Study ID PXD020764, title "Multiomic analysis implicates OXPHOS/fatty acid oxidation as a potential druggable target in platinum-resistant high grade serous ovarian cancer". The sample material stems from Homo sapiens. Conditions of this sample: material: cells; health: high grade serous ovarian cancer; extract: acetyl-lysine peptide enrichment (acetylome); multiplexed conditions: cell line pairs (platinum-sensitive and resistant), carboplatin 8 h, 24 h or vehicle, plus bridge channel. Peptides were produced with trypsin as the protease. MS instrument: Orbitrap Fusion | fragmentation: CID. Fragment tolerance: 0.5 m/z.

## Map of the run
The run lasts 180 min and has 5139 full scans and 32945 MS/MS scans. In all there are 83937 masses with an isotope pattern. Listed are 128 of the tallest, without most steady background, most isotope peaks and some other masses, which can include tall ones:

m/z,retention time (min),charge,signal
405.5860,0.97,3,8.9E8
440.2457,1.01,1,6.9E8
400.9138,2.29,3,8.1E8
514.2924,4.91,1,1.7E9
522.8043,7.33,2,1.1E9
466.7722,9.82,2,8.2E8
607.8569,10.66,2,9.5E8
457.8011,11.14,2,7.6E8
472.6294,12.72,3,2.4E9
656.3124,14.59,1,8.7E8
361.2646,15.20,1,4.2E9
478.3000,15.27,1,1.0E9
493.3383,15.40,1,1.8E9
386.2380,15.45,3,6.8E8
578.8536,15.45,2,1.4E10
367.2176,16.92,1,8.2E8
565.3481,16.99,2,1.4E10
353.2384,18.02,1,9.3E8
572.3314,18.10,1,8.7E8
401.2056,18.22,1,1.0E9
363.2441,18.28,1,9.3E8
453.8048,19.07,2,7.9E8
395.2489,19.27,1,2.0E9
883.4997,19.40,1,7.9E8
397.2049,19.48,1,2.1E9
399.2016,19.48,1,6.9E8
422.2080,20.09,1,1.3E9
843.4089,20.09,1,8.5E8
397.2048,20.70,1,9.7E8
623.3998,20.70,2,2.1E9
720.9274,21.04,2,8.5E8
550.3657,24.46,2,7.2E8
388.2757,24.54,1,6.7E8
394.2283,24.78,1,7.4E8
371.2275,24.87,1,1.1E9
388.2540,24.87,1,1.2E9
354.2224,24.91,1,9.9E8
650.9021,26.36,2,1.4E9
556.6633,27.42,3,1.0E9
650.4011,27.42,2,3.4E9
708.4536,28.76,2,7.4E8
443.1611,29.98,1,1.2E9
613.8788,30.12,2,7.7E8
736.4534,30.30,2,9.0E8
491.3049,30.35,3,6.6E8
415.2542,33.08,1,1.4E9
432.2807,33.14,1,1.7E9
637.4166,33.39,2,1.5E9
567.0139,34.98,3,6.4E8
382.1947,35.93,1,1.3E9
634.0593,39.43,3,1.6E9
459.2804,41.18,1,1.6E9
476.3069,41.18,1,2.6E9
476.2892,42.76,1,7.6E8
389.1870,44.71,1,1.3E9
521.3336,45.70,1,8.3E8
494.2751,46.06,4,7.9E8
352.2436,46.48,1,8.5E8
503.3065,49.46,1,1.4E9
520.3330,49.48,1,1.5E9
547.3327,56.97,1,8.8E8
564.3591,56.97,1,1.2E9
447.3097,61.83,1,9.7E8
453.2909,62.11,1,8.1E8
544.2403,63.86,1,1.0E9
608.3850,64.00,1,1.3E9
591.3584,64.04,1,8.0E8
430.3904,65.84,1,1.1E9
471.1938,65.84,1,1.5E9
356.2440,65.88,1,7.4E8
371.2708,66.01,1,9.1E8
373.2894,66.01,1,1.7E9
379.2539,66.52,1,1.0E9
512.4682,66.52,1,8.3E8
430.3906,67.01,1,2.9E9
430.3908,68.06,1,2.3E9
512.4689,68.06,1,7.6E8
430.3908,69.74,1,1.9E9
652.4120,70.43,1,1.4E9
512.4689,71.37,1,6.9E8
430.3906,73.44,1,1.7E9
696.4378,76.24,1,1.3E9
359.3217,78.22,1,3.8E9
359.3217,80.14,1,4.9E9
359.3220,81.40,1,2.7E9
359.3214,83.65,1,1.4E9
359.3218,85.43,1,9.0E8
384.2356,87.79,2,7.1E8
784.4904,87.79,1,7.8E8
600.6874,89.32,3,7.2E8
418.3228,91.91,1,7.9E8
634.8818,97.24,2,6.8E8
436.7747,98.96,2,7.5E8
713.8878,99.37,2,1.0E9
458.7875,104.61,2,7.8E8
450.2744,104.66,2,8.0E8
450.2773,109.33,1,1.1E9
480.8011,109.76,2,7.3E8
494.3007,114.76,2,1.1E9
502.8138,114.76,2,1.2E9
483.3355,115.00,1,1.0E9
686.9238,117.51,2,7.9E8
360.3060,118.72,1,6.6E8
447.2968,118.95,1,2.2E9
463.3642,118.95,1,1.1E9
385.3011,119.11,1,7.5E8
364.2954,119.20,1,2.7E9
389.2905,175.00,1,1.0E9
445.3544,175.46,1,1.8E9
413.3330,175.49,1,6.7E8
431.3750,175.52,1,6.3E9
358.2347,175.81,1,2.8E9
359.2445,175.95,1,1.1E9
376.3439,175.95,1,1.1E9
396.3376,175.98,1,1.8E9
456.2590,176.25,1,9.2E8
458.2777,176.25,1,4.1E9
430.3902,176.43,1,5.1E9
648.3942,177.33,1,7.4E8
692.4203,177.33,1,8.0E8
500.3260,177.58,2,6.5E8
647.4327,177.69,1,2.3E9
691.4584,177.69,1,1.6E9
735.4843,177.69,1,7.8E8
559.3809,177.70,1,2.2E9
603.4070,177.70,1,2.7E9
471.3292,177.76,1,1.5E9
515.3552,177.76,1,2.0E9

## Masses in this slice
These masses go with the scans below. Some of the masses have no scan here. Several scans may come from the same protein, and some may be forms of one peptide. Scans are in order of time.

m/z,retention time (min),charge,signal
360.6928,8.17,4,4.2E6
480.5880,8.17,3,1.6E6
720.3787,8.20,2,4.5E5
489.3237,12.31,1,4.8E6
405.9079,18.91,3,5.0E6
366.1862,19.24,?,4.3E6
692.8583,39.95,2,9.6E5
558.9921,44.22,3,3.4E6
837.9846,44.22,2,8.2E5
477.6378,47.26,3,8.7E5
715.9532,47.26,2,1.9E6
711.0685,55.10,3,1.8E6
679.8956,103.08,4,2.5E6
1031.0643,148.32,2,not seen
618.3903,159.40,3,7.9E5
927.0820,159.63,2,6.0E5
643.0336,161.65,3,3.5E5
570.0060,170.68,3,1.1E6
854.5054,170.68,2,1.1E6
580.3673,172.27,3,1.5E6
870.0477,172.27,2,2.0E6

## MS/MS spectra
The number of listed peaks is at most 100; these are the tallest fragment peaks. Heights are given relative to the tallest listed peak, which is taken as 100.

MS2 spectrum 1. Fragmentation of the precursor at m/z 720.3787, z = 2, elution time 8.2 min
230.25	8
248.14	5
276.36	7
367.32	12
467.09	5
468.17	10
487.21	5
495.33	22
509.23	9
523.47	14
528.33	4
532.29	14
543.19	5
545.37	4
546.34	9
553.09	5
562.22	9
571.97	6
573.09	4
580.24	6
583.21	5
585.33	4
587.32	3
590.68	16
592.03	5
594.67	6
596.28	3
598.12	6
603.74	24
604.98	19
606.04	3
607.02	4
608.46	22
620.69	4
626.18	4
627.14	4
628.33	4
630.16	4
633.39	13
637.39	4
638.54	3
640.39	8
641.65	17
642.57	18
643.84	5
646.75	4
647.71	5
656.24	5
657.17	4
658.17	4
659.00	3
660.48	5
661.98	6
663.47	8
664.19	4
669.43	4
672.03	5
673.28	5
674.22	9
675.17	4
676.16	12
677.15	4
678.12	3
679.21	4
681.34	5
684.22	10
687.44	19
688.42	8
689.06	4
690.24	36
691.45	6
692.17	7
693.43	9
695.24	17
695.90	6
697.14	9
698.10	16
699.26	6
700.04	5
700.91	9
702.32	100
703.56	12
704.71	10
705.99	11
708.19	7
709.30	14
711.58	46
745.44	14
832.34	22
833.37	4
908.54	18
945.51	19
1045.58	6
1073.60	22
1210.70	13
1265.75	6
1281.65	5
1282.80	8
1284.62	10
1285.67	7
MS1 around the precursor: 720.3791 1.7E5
Candidates:
1) (tmt)-HQIHYHYGR, 0.99
Source protein: Interferon-induced protein with tetratricopeptide repeats 5 (IFIT5, Q13325)
Annotated peaks:
367.32	b1
495.33	b2
523.47	b6^2
532.29	y4
608.46	b3
633.39	b8^2
695.24	y5
711.58	precursor-18^2
745.44	b4
832.34	y6
833.37	y6+i
908.54	b5
945.51	y7
1045.58	b6
1073.60	y8
1265.75	b8

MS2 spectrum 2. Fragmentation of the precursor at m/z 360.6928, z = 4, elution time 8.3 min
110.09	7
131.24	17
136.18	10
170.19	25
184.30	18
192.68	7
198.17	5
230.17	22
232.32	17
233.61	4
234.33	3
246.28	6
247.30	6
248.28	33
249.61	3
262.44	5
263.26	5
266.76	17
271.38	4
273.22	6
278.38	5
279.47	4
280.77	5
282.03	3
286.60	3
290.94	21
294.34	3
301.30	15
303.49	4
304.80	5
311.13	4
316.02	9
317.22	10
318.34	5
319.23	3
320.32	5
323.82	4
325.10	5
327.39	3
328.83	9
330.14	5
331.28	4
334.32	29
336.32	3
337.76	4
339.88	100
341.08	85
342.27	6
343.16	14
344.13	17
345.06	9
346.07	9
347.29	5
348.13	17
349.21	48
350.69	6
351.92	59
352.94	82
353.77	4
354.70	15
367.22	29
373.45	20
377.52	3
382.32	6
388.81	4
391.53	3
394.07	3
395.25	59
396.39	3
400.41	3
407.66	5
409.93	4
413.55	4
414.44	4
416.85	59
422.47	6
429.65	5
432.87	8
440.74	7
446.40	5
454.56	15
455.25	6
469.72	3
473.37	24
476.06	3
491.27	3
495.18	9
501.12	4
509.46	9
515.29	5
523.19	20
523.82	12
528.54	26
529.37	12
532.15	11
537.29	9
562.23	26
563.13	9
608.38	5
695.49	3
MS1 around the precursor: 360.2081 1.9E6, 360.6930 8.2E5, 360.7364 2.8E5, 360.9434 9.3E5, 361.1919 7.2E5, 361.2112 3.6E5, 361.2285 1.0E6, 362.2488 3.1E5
Same neutral mass as scan 1, at another charge and at about the same time. The peaks in common include scan 1's b1, b2, b3, b6^2, y4 and y5.
Candidates:
1) (tmt)-HQIHYHYGR, 0.99
Source protein: Interferon-induced protein with tetratricopeptide repeats 5 (IFIT5, Q13325)
Annotated peaks:
110.09	imm(H)
136.18	imm(Y)
184.30	b1^2
232.32	y2
248.28	b2^2
266.76	y4^2
316.02	y7^3
348.13	y5^2
349.21	b6^3
367.22	b1
373.45	b4^2
395.25	y3
396.39	y3+i
416.85	y6^2
473.37	y7^2
495.18	b2
523.19	b6^2
532.15	y4
537.29	y8^2
608.38	b3
695.49	y5

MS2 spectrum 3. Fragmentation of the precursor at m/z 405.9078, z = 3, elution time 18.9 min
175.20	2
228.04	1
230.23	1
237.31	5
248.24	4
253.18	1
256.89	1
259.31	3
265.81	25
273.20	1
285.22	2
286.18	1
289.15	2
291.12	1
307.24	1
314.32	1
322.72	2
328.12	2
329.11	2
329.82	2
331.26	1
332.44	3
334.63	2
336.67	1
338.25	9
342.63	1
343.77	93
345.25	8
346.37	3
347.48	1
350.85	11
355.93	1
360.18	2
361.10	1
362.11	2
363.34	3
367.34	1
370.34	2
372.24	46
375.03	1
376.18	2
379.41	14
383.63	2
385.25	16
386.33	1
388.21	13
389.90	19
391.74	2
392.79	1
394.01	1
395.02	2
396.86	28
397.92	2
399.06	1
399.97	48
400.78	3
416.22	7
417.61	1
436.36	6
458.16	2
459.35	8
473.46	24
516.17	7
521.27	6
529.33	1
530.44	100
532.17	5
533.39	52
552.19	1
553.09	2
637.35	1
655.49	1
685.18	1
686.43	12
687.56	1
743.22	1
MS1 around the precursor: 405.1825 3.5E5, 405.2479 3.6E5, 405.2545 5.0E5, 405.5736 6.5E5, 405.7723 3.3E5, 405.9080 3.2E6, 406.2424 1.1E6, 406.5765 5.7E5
Candidates:
1) (tmt)-NEVNGK(tmt)P, 0.40
2) something else, 0.60
Source protein: RANBP2-like and GRIP domain-containing protein 1 (RGPD1, P0DJD0) (or a close relative), if the peptide is right
Annotated peaks:
265.81	y3^2
322.72	y4^2
343.77	b4^2
372.24	b5^2 or y5^2
399.97	precursor-18^3
473.46	y2 or b2
530.44	y3
686.43	b4
687.56	b4+i

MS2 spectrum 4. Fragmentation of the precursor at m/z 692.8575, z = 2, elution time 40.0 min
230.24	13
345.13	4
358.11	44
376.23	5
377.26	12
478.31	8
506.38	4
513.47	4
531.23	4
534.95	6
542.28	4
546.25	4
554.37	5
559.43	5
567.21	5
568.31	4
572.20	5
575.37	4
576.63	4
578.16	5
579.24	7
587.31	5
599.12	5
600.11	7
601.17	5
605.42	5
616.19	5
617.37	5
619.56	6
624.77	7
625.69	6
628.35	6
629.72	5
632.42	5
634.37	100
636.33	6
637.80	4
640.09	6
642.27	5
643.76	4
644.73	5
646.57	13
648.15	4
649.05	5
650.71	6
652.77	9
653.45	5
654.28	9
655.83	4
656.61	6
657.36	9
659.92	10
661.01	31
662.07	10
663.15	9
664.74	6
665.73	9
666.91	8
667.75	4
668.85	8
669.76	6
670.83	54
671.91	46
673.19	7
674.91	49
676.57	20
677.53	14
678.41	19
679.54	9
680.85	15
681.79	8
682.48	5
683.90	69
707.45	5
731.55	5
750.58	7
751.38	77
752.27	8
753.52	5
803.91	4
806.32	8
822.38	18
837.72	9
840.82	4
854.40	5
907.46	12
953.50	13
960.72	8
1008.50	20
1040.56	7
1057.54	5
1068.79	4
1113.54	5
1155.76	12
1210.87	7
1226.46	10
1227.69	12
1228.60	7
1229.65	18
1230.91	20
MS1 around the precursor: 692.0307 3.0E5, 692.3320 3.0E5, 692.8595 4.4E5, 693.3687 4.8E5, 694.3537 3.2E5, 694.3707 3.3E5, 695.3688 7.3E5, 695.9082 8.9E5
Candidates:
1) (tmt)-FTTGDAMSK(ac)R, 0.99
Source protein: Coactosin-like protein (COTL1, Q14019)
Annotated peaks:
377.26	b1
478.31	b2
546.25	y4-17
617.37	y5-17
634.37	y5
636.33	b4
683.90	precursor-18^2
751.38	b5
752.27	b5+i
806.32	y7
822.38	b6
907.46	y8
953.50	b7
1008.50	y9
1040.56	b8

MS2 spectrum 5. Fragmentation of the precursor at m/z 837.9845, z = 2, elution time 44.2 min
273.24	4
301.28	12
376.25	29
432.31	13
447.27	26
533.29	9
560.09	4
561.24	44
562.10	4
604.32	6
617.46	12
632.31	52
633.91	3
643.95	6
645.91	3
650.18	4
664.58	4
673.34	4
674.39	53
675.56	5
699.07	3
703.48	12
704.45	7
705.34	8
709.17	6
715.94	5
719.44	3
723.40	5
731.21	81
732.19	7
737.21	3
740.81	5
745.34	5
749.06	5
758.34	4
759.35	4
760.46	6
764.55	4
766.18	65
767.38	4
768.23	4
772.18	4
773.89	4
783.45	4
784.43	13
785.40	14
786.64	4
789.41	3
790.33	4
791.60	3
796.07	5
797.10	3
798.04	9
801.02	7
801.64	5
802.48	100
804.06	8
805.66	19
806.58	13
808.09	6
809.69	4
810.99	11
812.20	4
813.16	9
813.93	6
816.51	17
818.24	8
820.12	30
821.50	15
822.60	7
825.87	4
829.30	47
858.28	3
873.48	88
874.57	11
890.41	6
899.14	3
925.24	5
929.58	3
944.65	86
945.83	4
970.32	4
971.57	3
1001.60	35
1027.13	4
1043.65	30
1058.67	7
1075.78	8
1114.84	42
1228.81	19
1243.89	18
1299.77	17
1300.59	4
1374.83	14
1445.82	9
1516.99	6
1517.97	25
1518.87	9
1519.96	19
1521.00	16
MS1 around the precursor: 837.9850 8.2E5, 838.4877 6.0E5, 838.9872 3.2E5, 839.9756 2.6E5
Candidates:
1) (tmt)-AMEAVAAQGK(ac)AK(tmt), 0.99
Source protein: Phosphoglycerate mutase 1 (PGAM1, P18669) (or a close relative)
Annotated peaks:
273.24	a1
301.28	b1
376.25	y1
432.31	b2
447.27	y2
533.29	a3
561.24	b3
562.10	b3+i
604.32	a4
617.46	y3
632.31	b4
674.39	y4
675.56	y4+i
703.48	a5
731.21	b5
732.19	b5+i
784.43	b6-18 or y5-18
802.48	y5 or b6
829.30	precursor-18^2
873.48	y6 or b7
944.65	y7
945.83	y7+i
1001.60	b8
1043.65	y8
1058.67	b9
1114.84	y9
1228.81	b10
1243.89	y10
1299.77	b11
1300.59	b11+i
1374.83	y11

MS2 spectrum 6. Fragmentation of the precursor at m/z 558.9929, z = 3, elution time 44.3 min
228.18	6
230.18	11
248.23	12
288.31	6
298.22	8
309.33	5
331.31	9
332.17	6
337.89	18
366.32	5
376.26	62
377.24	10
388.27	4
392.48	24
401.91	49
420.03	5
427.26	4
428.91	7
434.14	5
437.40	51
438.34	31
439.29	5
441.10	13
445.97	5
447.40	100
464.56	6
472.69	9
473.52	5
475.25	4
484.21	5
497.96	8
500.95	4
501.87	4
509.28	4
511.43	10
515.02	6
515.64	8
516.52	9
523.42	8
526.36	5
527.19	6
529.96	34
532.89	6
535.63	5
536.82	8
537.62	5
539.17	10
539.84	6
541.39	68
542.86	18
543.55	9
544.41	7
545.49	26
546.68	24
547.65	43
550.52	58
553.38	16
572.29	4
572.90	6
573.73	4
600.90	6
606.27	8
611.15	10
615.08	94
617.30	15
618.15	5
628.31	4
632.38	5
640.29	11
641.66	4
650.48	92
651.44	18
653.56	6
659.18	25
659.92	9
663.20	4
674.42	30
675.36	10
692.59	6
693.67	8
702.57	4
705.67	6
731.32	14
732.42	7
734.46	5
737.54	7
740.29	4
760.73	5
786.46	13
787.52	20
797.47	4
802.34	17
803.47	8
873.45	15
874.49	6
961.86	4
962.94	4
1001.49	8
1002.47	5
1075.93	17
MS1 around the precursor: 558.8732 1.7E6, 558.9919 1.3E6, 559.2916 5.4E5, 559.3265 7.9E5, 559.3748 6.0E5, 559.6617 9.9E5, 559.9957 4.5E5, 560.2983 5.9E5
The same neutral mass as scan 5, at another charge and at about the same time. Shared peaks include that scan's b4, b5, b8, y1, y2, y3 and y4.
Candidates:
1) (tmt)-AMEAVAAQGK(ac)AK(tmt), 0.99
Source protein: Phosphoglycerate mutase 1 (PGAM1, P18669) (or a close relative)
Annotated peaks:
337.89	y4^2
376.26	y1
377.24	y1+i
401.91	b6^2
437.40	y6^2 or b7^2
447.40	y2
472.69	y7^2
529.96	b9^2
606.27	b10-17^2 or b10-18^2
615.08	b10^2
617.30	y3
618.15	y3+i
632.38	b4
650.48	b11^2
674.42	y4
675.36	y4+i
731.32	b5
732.42	b5+i
802.34	b6
803.47	b6+i
873.45	y6 or b7
1001.49	b8
1002.47	b8+i

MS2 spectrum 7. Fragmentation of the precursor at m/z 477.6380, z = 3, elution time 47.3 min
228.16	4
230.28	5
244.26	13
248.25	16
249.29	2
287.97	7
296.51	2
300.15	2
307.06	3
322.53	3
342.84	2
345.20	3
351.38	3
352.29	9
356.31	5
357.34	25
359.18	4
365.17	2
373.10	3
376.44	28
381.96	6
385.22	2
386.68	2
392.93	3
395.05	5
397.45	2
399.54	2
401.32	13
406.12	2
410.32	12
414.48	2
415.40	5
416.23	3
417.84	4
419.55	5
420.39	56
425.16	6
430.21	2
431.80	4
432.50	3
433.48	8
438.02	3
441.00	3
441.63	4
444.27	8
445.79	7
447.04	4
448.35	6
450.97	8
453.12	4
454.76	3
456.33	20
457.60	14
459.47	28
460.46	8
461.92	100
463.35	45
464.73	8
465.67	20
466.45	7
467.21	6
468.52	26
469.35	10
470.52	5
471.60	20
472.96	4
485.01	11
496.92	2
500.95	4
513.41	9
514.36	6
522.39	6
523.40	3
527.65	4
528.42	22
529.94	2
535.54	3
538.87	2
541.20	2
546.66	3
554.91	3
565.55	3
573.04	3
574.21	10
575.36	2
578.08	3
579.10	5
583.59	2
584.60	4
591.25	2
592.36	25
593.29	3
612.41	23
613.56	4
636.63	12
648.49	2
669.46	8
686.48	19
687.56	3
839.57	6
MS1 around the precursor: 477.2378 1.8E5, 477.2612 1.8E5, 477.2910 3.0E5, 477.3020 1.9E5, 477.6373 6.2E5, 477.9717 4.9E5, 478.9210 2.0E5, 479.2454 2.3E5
Candidates:
1) (tmt)-AVIVGK(ac)ESK(tmt), 0.99
Source protein: Cyclin-dependent kinase 13 (CDK13, Q14004)
Annotated peaks:
376.44	y1
401.32	y5-18^2
410.32	y5^2
420.39	b6^2
450.97	y6-18^2
463.35	y2
485.01	b7^2
513.41	b3
528.42	b8^2
592.36	y3
593.29	y3+i
612.41	b4
613.56	b4+i
669.46	b5
839.57	b6

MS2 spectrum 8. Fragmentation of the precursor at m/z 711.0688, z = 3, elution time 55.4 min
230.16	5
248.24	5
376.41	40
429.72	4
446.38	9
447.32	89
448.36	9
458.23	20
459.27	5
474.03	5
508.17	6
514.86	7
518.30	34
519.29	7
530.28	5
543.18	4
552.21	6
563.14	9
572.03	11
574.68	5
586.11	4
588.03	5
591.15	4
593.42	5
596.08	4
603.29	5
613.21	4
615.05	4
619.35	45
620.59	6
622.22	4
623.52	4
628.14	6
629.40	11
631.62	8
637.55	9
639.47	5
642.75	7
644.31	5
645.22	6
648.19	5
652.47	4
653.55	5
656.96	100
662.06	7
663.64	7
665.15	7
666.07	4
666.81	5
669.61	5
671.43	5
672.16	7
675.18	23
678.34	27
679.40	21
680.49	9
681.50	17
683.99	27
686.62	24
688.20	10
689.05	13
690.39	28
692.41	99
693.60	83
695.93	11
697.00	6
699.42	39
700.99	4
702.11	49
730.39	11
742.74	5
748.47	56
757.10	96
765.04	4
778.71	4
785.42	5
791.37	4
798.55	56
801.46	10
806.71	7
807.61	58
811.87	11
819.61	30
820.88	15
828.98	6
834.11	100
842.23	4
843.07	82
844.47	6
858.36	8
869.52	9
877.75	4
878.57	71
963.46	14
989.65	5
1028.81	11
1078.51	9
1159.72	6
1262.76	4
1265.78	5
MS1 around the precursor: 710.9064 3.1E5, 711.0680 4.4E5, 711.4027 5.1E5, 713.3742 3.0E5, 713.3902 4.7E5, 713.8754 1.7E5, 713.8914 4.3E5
Candidates:
1) (tmt)-HYGGLTGLNK(ac)AETAAK(tmt), 0.99
Source protein: Phosphoglycerate mutase 1 (PGAM1, P18669) (or a close relative)
Annotated peaks:
376.41	y1
447.32	y2
448.36	y2+i
458.23	b7^2
514.86	b8^2
518.30	y3
519.29	y3+i
530.28	b2
572.03	b9^2
619.35	y4
637.55	y10^2
644.31	b4
656.96	b10^2
688.20	y11^2
692.41	b11^2
730.39	y5-18
748.47	y5
757.10	b12^2
798.55	b13-18^2
801.46	y14^2 or y6-18
807.61	b13^2
819.61	y6
834.11	b14-18^2
843.07	b14^2
858.36	b6
869.52	b15-18^2
878.57	b15^2
989.65	y7
1028.81	b8

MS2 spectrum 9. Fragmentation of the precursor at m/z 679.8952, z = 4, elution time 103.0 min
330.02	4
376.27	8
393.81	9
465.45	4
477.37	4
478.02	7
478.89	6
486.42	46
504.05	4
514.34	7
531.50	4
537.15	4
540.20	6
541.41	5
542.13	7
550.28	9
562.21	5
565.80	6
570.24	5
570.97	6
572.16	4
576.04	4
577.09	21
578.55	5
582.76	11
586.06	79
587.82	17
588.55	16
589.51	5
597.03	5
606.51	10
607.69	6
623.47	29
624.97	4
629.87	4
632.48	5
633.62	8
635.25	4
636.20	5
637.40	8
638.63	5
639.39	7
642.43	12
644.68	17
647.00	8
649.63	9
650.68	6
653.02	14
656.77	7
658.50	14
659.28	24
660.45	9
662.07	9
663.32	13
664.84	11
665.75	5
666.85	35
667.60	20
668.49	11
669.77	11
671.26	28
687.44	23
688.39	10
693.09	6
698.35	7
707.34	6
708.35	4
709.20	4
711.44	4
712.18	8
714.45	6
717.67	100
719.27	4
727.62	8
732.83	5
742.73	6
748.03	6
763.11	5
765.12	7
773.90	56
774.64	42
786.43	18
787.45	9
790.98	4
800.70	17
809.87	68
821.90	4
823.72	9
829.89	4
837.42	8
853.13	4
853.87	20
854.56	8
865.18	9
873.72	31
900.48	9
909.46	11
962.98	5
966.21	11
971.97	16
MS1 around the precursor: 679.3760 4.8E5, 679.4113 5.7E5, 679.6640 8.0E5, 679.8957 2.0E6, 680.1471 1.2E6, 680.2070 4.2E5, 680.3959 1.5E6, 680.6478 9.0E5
Candidates:
1) (tmt)-FGQIVNM(ox)LDK(ac)LIRNPNSLK(tmt), 0.90
Source protein: Ephrin type-A receptor 4 (EPHA4, P54764)
Annotated peaks:
376.27	y1
586.06	y8^2
623.47	b9-18^2
642.43	y9^2
717.67	b10^2
773.90	b11^2
971.97	y14^2

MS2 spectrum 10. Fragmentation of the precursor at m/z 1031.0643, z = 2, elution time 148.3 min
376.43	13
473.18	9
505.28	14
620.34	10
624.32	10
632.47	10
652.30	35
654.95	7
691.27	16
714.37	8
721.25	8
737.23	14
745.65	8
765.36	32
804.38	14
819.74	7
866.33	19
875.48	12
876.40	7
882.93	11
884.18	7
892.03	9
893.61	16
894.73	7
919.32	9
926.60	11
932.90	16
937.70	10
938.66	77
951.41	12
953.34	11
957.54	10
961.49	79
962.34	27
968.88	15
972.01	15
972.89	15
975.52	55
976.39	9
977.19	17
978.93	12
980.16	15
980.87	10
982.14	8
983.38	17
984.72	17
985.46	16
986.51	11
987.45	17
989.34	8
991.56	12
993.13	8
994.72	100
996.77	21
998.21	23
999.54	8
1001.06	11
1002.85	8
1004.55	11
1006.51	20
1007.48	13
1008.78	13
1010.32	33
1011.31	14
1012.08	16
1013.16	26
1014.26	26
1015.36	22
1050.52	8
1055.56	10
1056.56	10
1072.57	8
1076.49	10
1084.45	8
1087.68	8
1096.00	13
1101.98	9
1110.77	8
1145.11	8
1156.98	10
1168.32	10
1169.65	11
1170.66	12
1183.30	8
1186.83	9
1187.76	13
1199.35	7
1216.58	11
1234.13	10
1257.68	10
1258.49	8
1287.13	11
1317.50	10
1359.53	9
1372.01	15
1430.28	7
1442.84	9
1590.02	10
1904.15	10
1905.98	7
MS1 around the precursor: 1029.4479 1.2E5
Candidates:
1) (tmt)-DQFALAMYFIQQK(tmt), 0.90
Source protein: Epidermal growth factor receptor substrate 15-like 1 (EPS15L1, Q9UBC2)
Annotated peaks:
376.43	y1
473.18	b2
620.34	b3
632.47	y3
691.27	b4
721.25	y10^2
745.65	y4
804.38	b5
875.48	b6
876.40	b6+i
1006.51	b7
1007.48	b7+i
1055.56	y6
1169.65	b8
1186.83	y7
1257.68	y8
1258.49	y8+i

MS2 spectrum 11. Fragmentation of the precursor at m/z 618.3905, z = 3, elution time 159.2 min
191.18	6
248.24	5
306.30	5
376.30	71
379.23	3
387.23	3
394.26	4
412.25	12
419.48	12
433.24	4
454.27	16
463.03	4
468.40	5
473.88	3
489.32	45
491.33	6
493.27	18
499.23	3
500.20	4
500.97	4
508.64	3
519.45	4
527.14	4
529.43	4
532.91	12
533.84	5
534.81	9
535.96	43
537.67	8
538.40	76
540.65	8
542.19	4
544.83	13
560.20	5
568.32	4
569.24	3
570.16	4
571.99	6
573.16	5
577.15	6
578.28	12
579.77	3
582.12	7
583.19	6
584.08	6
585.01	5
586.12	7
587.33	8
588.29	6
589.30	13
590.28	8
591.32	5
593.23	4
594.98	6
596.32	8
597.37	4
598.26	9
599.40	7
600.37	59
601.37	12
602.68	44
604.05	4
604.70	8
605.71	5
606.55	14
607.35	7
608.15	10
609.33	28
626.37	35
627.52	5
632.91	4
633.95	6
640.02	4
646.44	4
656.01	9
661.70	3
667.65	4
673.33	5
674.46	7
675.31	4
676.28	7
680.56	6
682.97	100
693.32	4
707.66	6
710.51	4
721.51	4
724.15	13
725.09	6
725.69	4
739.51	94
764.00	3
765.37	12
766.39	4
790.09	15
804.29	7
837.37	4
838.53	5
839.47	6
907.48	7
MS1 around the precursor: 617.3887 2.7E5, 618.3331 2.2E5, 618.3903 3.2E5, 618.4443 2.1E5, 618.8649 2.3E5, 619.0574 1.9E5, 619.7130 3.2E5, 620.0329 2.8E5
Candidates:
1) (tmt)-TAPLLLSYYLIK(tmt), 0.90
Source protein: Nuclear pore complex protein Nup160 (NUP160, Q12769)
Annotated peaks:
376.30	y1
454.27	b7-18^2
489.32	y2
535.96	b8-18^2
544.83	b8^2
602.68	y3
626.37	b9^2
682.97	b10^2
739.51	b11^2
765.37	y4
766.39	y4+i
838.53	b6

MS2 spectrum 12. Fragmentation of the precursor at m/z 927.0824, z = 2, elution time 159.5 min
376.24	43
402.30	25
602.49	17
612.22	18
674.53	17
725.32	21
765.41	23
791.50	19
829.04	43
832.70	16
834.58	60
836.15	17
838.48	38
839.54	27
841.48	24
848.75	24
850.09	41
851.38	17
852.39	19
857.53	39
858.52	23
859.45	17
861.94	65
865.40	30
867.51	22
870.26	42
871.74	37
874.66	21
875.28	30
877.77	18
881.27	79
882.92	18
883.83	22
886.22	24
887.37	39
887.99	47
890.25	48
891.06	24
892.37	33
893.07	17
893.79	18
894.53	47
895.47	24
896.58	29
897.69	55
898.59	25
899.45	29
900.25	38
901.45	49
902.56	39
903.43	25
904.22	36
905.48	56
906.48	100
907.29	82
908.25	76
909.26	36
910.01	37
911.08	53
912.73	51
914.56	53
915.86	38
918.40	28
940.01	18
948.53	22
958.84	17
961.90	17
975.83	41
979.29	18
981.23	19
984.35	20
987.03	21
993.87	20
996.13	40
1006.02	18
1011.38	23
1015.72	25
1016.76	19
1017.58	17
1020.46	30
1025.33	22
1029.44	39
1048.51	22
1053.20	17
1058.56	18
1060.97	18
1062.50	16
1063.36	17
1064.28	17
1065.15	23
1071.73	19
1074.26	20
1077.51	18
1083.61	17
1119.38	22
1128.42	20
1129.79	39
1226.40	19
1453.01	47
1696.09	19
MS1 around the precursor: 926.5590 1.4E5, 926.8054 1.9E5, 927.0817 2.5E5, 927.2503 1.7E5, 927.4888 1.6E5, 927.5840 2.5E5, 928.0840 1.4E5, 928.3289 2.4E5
The same neutral mass as scan 11, at another charge and at about the same time. Shared peaks include scan 11's b6, y1, y3 and y4.
Candidates:
1) (tmt)-TAPLLLSYYLIK(tmt), 0.90
Source protein: Nuclear pore complex protein Nup160 (NUP160, Q12769)
Annotated peaks:
376.24	y1
402.30	b2
602.49	y3
612.22	b4
725.32	b5
765.41	y4
838.48	b6
918.40	precursor-18^2
1015.72	y6
1016.76	y6+i

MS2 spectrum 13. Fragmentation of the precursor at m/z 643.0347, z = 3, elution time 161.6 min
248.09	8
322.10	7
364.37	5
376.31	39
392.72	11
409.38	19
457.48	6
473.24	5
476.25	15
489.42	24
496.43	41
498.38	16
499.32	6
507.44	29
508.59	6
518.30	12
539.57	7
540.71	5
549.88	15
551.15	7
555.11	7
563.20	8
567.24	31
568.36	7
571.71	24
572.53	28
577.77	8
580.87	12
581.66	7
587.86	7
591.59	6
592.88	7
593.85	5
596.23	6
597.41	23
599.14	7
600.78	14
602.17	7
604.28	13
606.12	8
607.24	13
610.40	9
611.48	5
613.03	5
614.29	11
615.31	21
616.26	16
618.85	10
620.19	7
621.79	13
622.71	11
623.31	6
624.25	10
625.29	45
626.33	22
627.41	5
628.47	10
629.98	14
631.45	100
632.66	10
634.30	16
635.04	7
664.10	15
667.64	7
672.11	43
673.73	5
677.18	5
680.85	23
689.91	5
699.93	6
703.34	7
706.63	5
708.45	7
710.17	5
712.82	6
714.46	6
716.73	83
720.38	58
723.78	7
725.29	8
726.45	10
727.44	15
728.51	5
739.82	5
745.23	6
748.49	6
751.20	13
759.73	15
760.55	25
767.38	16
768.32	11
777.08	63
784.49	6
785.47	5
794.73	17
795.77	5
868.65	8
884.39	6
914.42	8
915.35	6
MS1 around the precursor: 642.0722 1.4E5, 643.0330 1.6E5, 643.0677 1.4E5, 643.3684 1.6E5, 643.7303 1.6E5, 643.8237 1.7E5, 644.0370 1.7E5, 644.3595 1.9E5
Candidates:
1) (tmt)-SLALLGQTFSLASSFR, 0.90
Source protein: SURP and G-patch domain-containing protein 2 (SUGP2, Q8IX01)
Annotated peaks:
409.38	y3
496.43	y4
507.44	b8^2
567.24	y5
568.36	y5+i
572.53	y10^2
672.11	b11-18^2
716.73	b12^2
727.44	b5
728.51	b5+i
767.38	y7
914.42	y8
915.35	y8+i

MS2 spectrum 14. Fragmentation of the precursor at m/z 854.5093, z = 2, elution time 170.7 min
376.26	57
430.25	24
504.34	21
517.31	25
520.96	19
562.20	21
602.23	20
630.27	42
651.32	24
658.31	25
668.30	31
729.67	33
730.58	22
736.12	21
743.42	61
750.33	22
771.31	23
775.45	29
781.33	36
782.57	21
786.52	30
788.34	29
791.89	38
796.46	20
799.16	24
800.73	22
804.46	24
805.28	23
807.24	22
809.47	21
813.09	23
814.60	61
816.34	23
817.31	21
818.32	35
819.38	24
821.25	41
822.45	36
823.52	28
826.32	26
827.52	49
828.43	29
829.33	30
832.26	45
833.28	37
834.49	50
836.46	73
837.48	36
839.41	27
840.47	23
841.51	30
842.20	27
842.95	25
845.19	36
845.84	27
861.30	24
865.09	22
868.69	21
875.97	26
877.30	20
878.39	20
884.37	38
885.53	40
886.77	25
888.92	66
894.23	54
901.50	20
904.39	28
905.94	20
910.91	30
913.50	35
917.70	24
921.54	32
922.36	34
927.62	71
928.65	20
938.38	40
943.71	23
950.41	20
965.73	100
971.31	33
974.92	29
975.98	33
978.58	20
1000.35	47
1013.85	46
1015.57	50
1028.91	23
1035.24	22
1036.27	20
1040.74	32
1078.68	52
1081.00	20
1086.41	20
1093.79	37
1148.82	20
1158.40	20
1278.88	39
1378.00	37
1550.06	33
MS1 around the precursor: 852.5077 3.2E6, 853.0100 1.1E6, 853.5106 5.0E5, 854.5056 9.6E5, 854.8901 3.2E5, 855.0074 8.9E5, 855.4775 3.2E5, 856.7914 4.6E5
Candidates:
1) (tmt)-TVSLLALIMAYQR, 0.99
Source protein: General transcription and DNA repair factor IIH helicase subunit XPD (ERCC2, P18074)
Annotated peaks:
430.25	b2
517.31	b3
630.27	b4
651.32	y5-17
668.30	y5
743.42	b5
781.33	y6
796.46	b6-18
814.60	b6
845.84	precursor-18^2
927.62	b7
928.65	b7+i
965.73	y8
1040.74	b8
1078.68	y9
1278.88	y11
1378.00	y12

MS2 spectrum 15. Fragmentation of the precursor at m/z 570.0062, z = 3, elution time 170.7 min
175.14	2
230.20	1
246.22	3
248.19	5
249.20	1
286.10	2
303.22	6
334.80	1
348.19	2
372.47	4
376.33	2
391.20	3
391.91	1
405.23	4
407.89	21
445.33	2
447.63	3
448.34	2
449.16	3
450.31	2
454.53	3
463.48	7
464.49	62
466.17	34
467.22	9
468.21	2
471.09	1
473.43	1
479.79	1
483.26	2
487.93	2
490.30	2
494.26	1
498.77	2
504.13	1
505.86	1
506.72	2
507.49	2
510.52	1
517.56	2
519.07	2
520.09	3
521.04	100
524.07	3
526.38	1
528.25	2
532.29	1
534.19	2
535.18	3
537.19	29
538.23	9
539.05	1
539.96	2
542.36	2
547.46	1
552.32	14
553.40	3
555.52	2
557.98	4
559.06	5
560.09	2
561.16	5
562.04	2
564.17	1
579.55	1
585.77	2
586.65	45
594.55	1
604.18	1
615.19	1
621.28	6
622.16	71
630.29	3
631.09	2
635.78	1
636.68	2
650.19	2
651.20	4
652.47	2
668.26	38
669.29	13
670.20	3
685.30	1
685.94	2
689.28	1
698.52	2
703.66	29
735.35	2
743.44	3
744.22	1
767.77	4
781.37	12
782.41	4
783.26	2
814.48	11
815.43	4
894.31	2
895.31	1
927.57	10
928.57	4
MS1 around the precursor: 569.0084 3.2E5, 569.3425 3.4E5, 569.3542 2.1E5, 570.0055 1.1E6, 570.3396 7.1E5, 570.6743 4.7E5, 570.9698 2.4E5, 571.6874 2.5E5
The same neutral mass as scan 14, at another charge and at about the same time. Shared peaks include scan 14's b4, b5, b6, b7, y5 and y6.
Candidates:
1) (tmt)-TVSLLALIMAYQR, 0.99
Source protein: General transcription and DNA repair factor IIH helicase subunit XPD (ERCC2, P18074)
Annotated peaks:
391.20	y6^2
407.89	b6^2
447.63	y7^2
449.16	y3-17
464.49	b7^2
466.17	y3
467.22	y3+i
521.04	b8^2
537.19	y4
538.23	y4+i
539.96	y9^2
586.65	b9^2
622.16	b10^2
630.29	b4
668.26	y5
669.29	y5+i
703.66	b11^2
743.44	b5
781.37	y6
782.41	y6+i
814.48	b6
815.43	b6+i
927.57	b7
928.57	b7+i

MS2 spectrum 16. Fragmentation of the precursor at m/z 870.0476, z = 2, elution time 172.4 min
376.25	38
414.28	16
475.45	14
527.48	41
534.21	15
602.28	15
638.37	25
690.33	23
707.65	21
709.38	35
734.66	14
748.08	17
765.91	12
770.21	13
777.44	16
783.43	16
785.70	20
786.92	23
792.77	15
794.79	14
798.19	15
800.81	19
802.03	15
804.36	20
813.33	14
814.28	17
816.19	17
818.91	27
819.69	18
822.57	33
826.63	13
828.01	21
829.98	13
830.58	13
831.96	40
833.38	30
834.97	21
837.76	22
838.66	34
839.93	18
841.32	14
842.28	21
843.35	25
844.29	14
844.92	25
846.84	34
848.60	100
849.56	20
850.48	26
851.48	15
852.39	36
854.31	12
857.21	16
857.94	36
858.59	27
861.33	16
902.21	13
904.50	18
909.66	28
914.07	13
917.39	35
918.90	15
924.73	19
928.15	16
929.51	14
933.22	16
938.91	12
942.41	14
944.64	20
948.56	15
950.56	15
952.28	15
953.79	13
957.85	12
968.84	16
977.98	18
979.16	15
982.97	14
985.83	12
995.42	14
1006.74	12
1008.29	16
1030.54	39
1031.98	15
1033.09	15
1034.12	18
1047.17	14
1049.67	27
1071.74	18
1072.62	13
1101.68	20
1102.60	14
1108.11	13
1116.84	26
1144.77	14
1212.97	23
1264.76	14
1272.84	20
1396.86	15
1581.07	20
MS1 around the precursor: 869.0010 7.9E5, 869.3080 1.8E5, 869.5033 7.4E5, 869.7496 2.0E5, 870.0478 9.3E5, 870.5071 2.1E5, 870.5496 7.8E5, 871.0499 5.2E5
Candidates:
1) (tmt)-LALYNLLAYVK(tmt), 0.99
Source protein: Interferon-induced protein with tetratricopeptide repeats 5 (IFIT5, Q13325)
Annotated peaks:
376.25	y1
414.28	b2
475.45	y2
527.48	b3
638.37	y3
690.33	b4
709.38	y4
804.36	b5
822.57	y5
861.33	precursor-18^2
917.39	b6
1030.54	b7
1049.67	y7
1101.68	b8
1102.60	b8+i
1264.76	b9
1396.86	y10

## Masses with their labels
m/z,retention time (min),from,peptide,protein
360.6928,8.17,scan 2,(tmt)-HQIHYHYGR,IFIT5
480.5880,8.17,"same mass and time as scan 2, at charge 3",(tmt)-HQIHYHYGR,IFIT5
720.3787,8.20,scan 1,(tmt)-HQIHYHYGR,IFIT5
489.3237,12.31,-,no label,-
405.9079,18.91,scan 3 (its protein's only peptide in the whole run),(tmt)-NEVNGK(tmt)P (only a guess),"RGPD1 (or a close relative), if the peptide is right (rests on one peptide)"
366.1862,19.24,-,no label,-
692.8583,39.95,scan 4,(tmt)-FTTGDAMSK(ac)R,COTL1
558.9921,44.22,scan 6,(tmt)-AMEAVAAQGK(ac)AK(tmt),PGAM1 (or a close relative)
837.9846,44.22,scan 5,(tmt)-AMEAVAAQGK(ac)AK(tmt),PGAM1 (or a close relative)
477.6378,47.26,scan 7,(tmt)-AVIVGK(ac)ESK(tmt),CDK13
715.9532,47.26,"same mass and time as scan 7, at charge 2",(tmt)-AVIVGK(ac)ESK(tmt),CDK13
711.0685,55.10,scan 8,(tmt)-HYGGLTGLNK(ac)AETAAK(tmt),PGAM1 (or a close relative)
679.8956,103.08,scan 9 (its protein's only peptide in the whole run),(tmt)-FGQIVNM(ox)LDK(ac)LIRNPNSLK(tmt),EPHA4 (rests on one peptide)
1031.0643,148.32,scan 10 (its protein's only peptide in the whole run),(tmt)-DQFALAMYFIQQK(tmt),EPS15L1 (rests on one peptide)
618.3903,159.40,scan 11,(tmt)-TAPLLLSYYLIK(tmt),NUP160
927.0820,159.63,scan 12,(tmt)-TAPLLLSYYLIK(tmt),NUP160
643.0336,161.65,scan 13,(tmt)-SLALLGQTFSLASSFR,SUGP2
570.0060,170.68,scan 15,(tmt)-TVSLLALIMAYQR,ERCC2
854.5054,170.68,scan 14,(tmt)-TVSLLALIMAYQR,ERCC2
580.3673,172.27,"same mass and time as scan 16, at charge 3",(tmt)-LALYNLLAYVK(tmt),IFIT5
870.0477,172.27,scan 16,(tmt)-LALYNLLAYVK(tmt),IFIT5

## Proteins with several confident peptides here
- Scans 1, 2 and 16: 2 peptides of Interferon-induced protein with tetratricopeptide repeats 5 (IFIT5, Q13325). These scans cover residues 51-61 and 376-384 of its 482 residues.
- Scans 5, 6 and 8: 2 peptides of Phosphoglycerate mutase 1 (PGAM1, P18669). These scans cover residues 91-106 and 242-253 of its 254 residues. Each could also come from a close relative.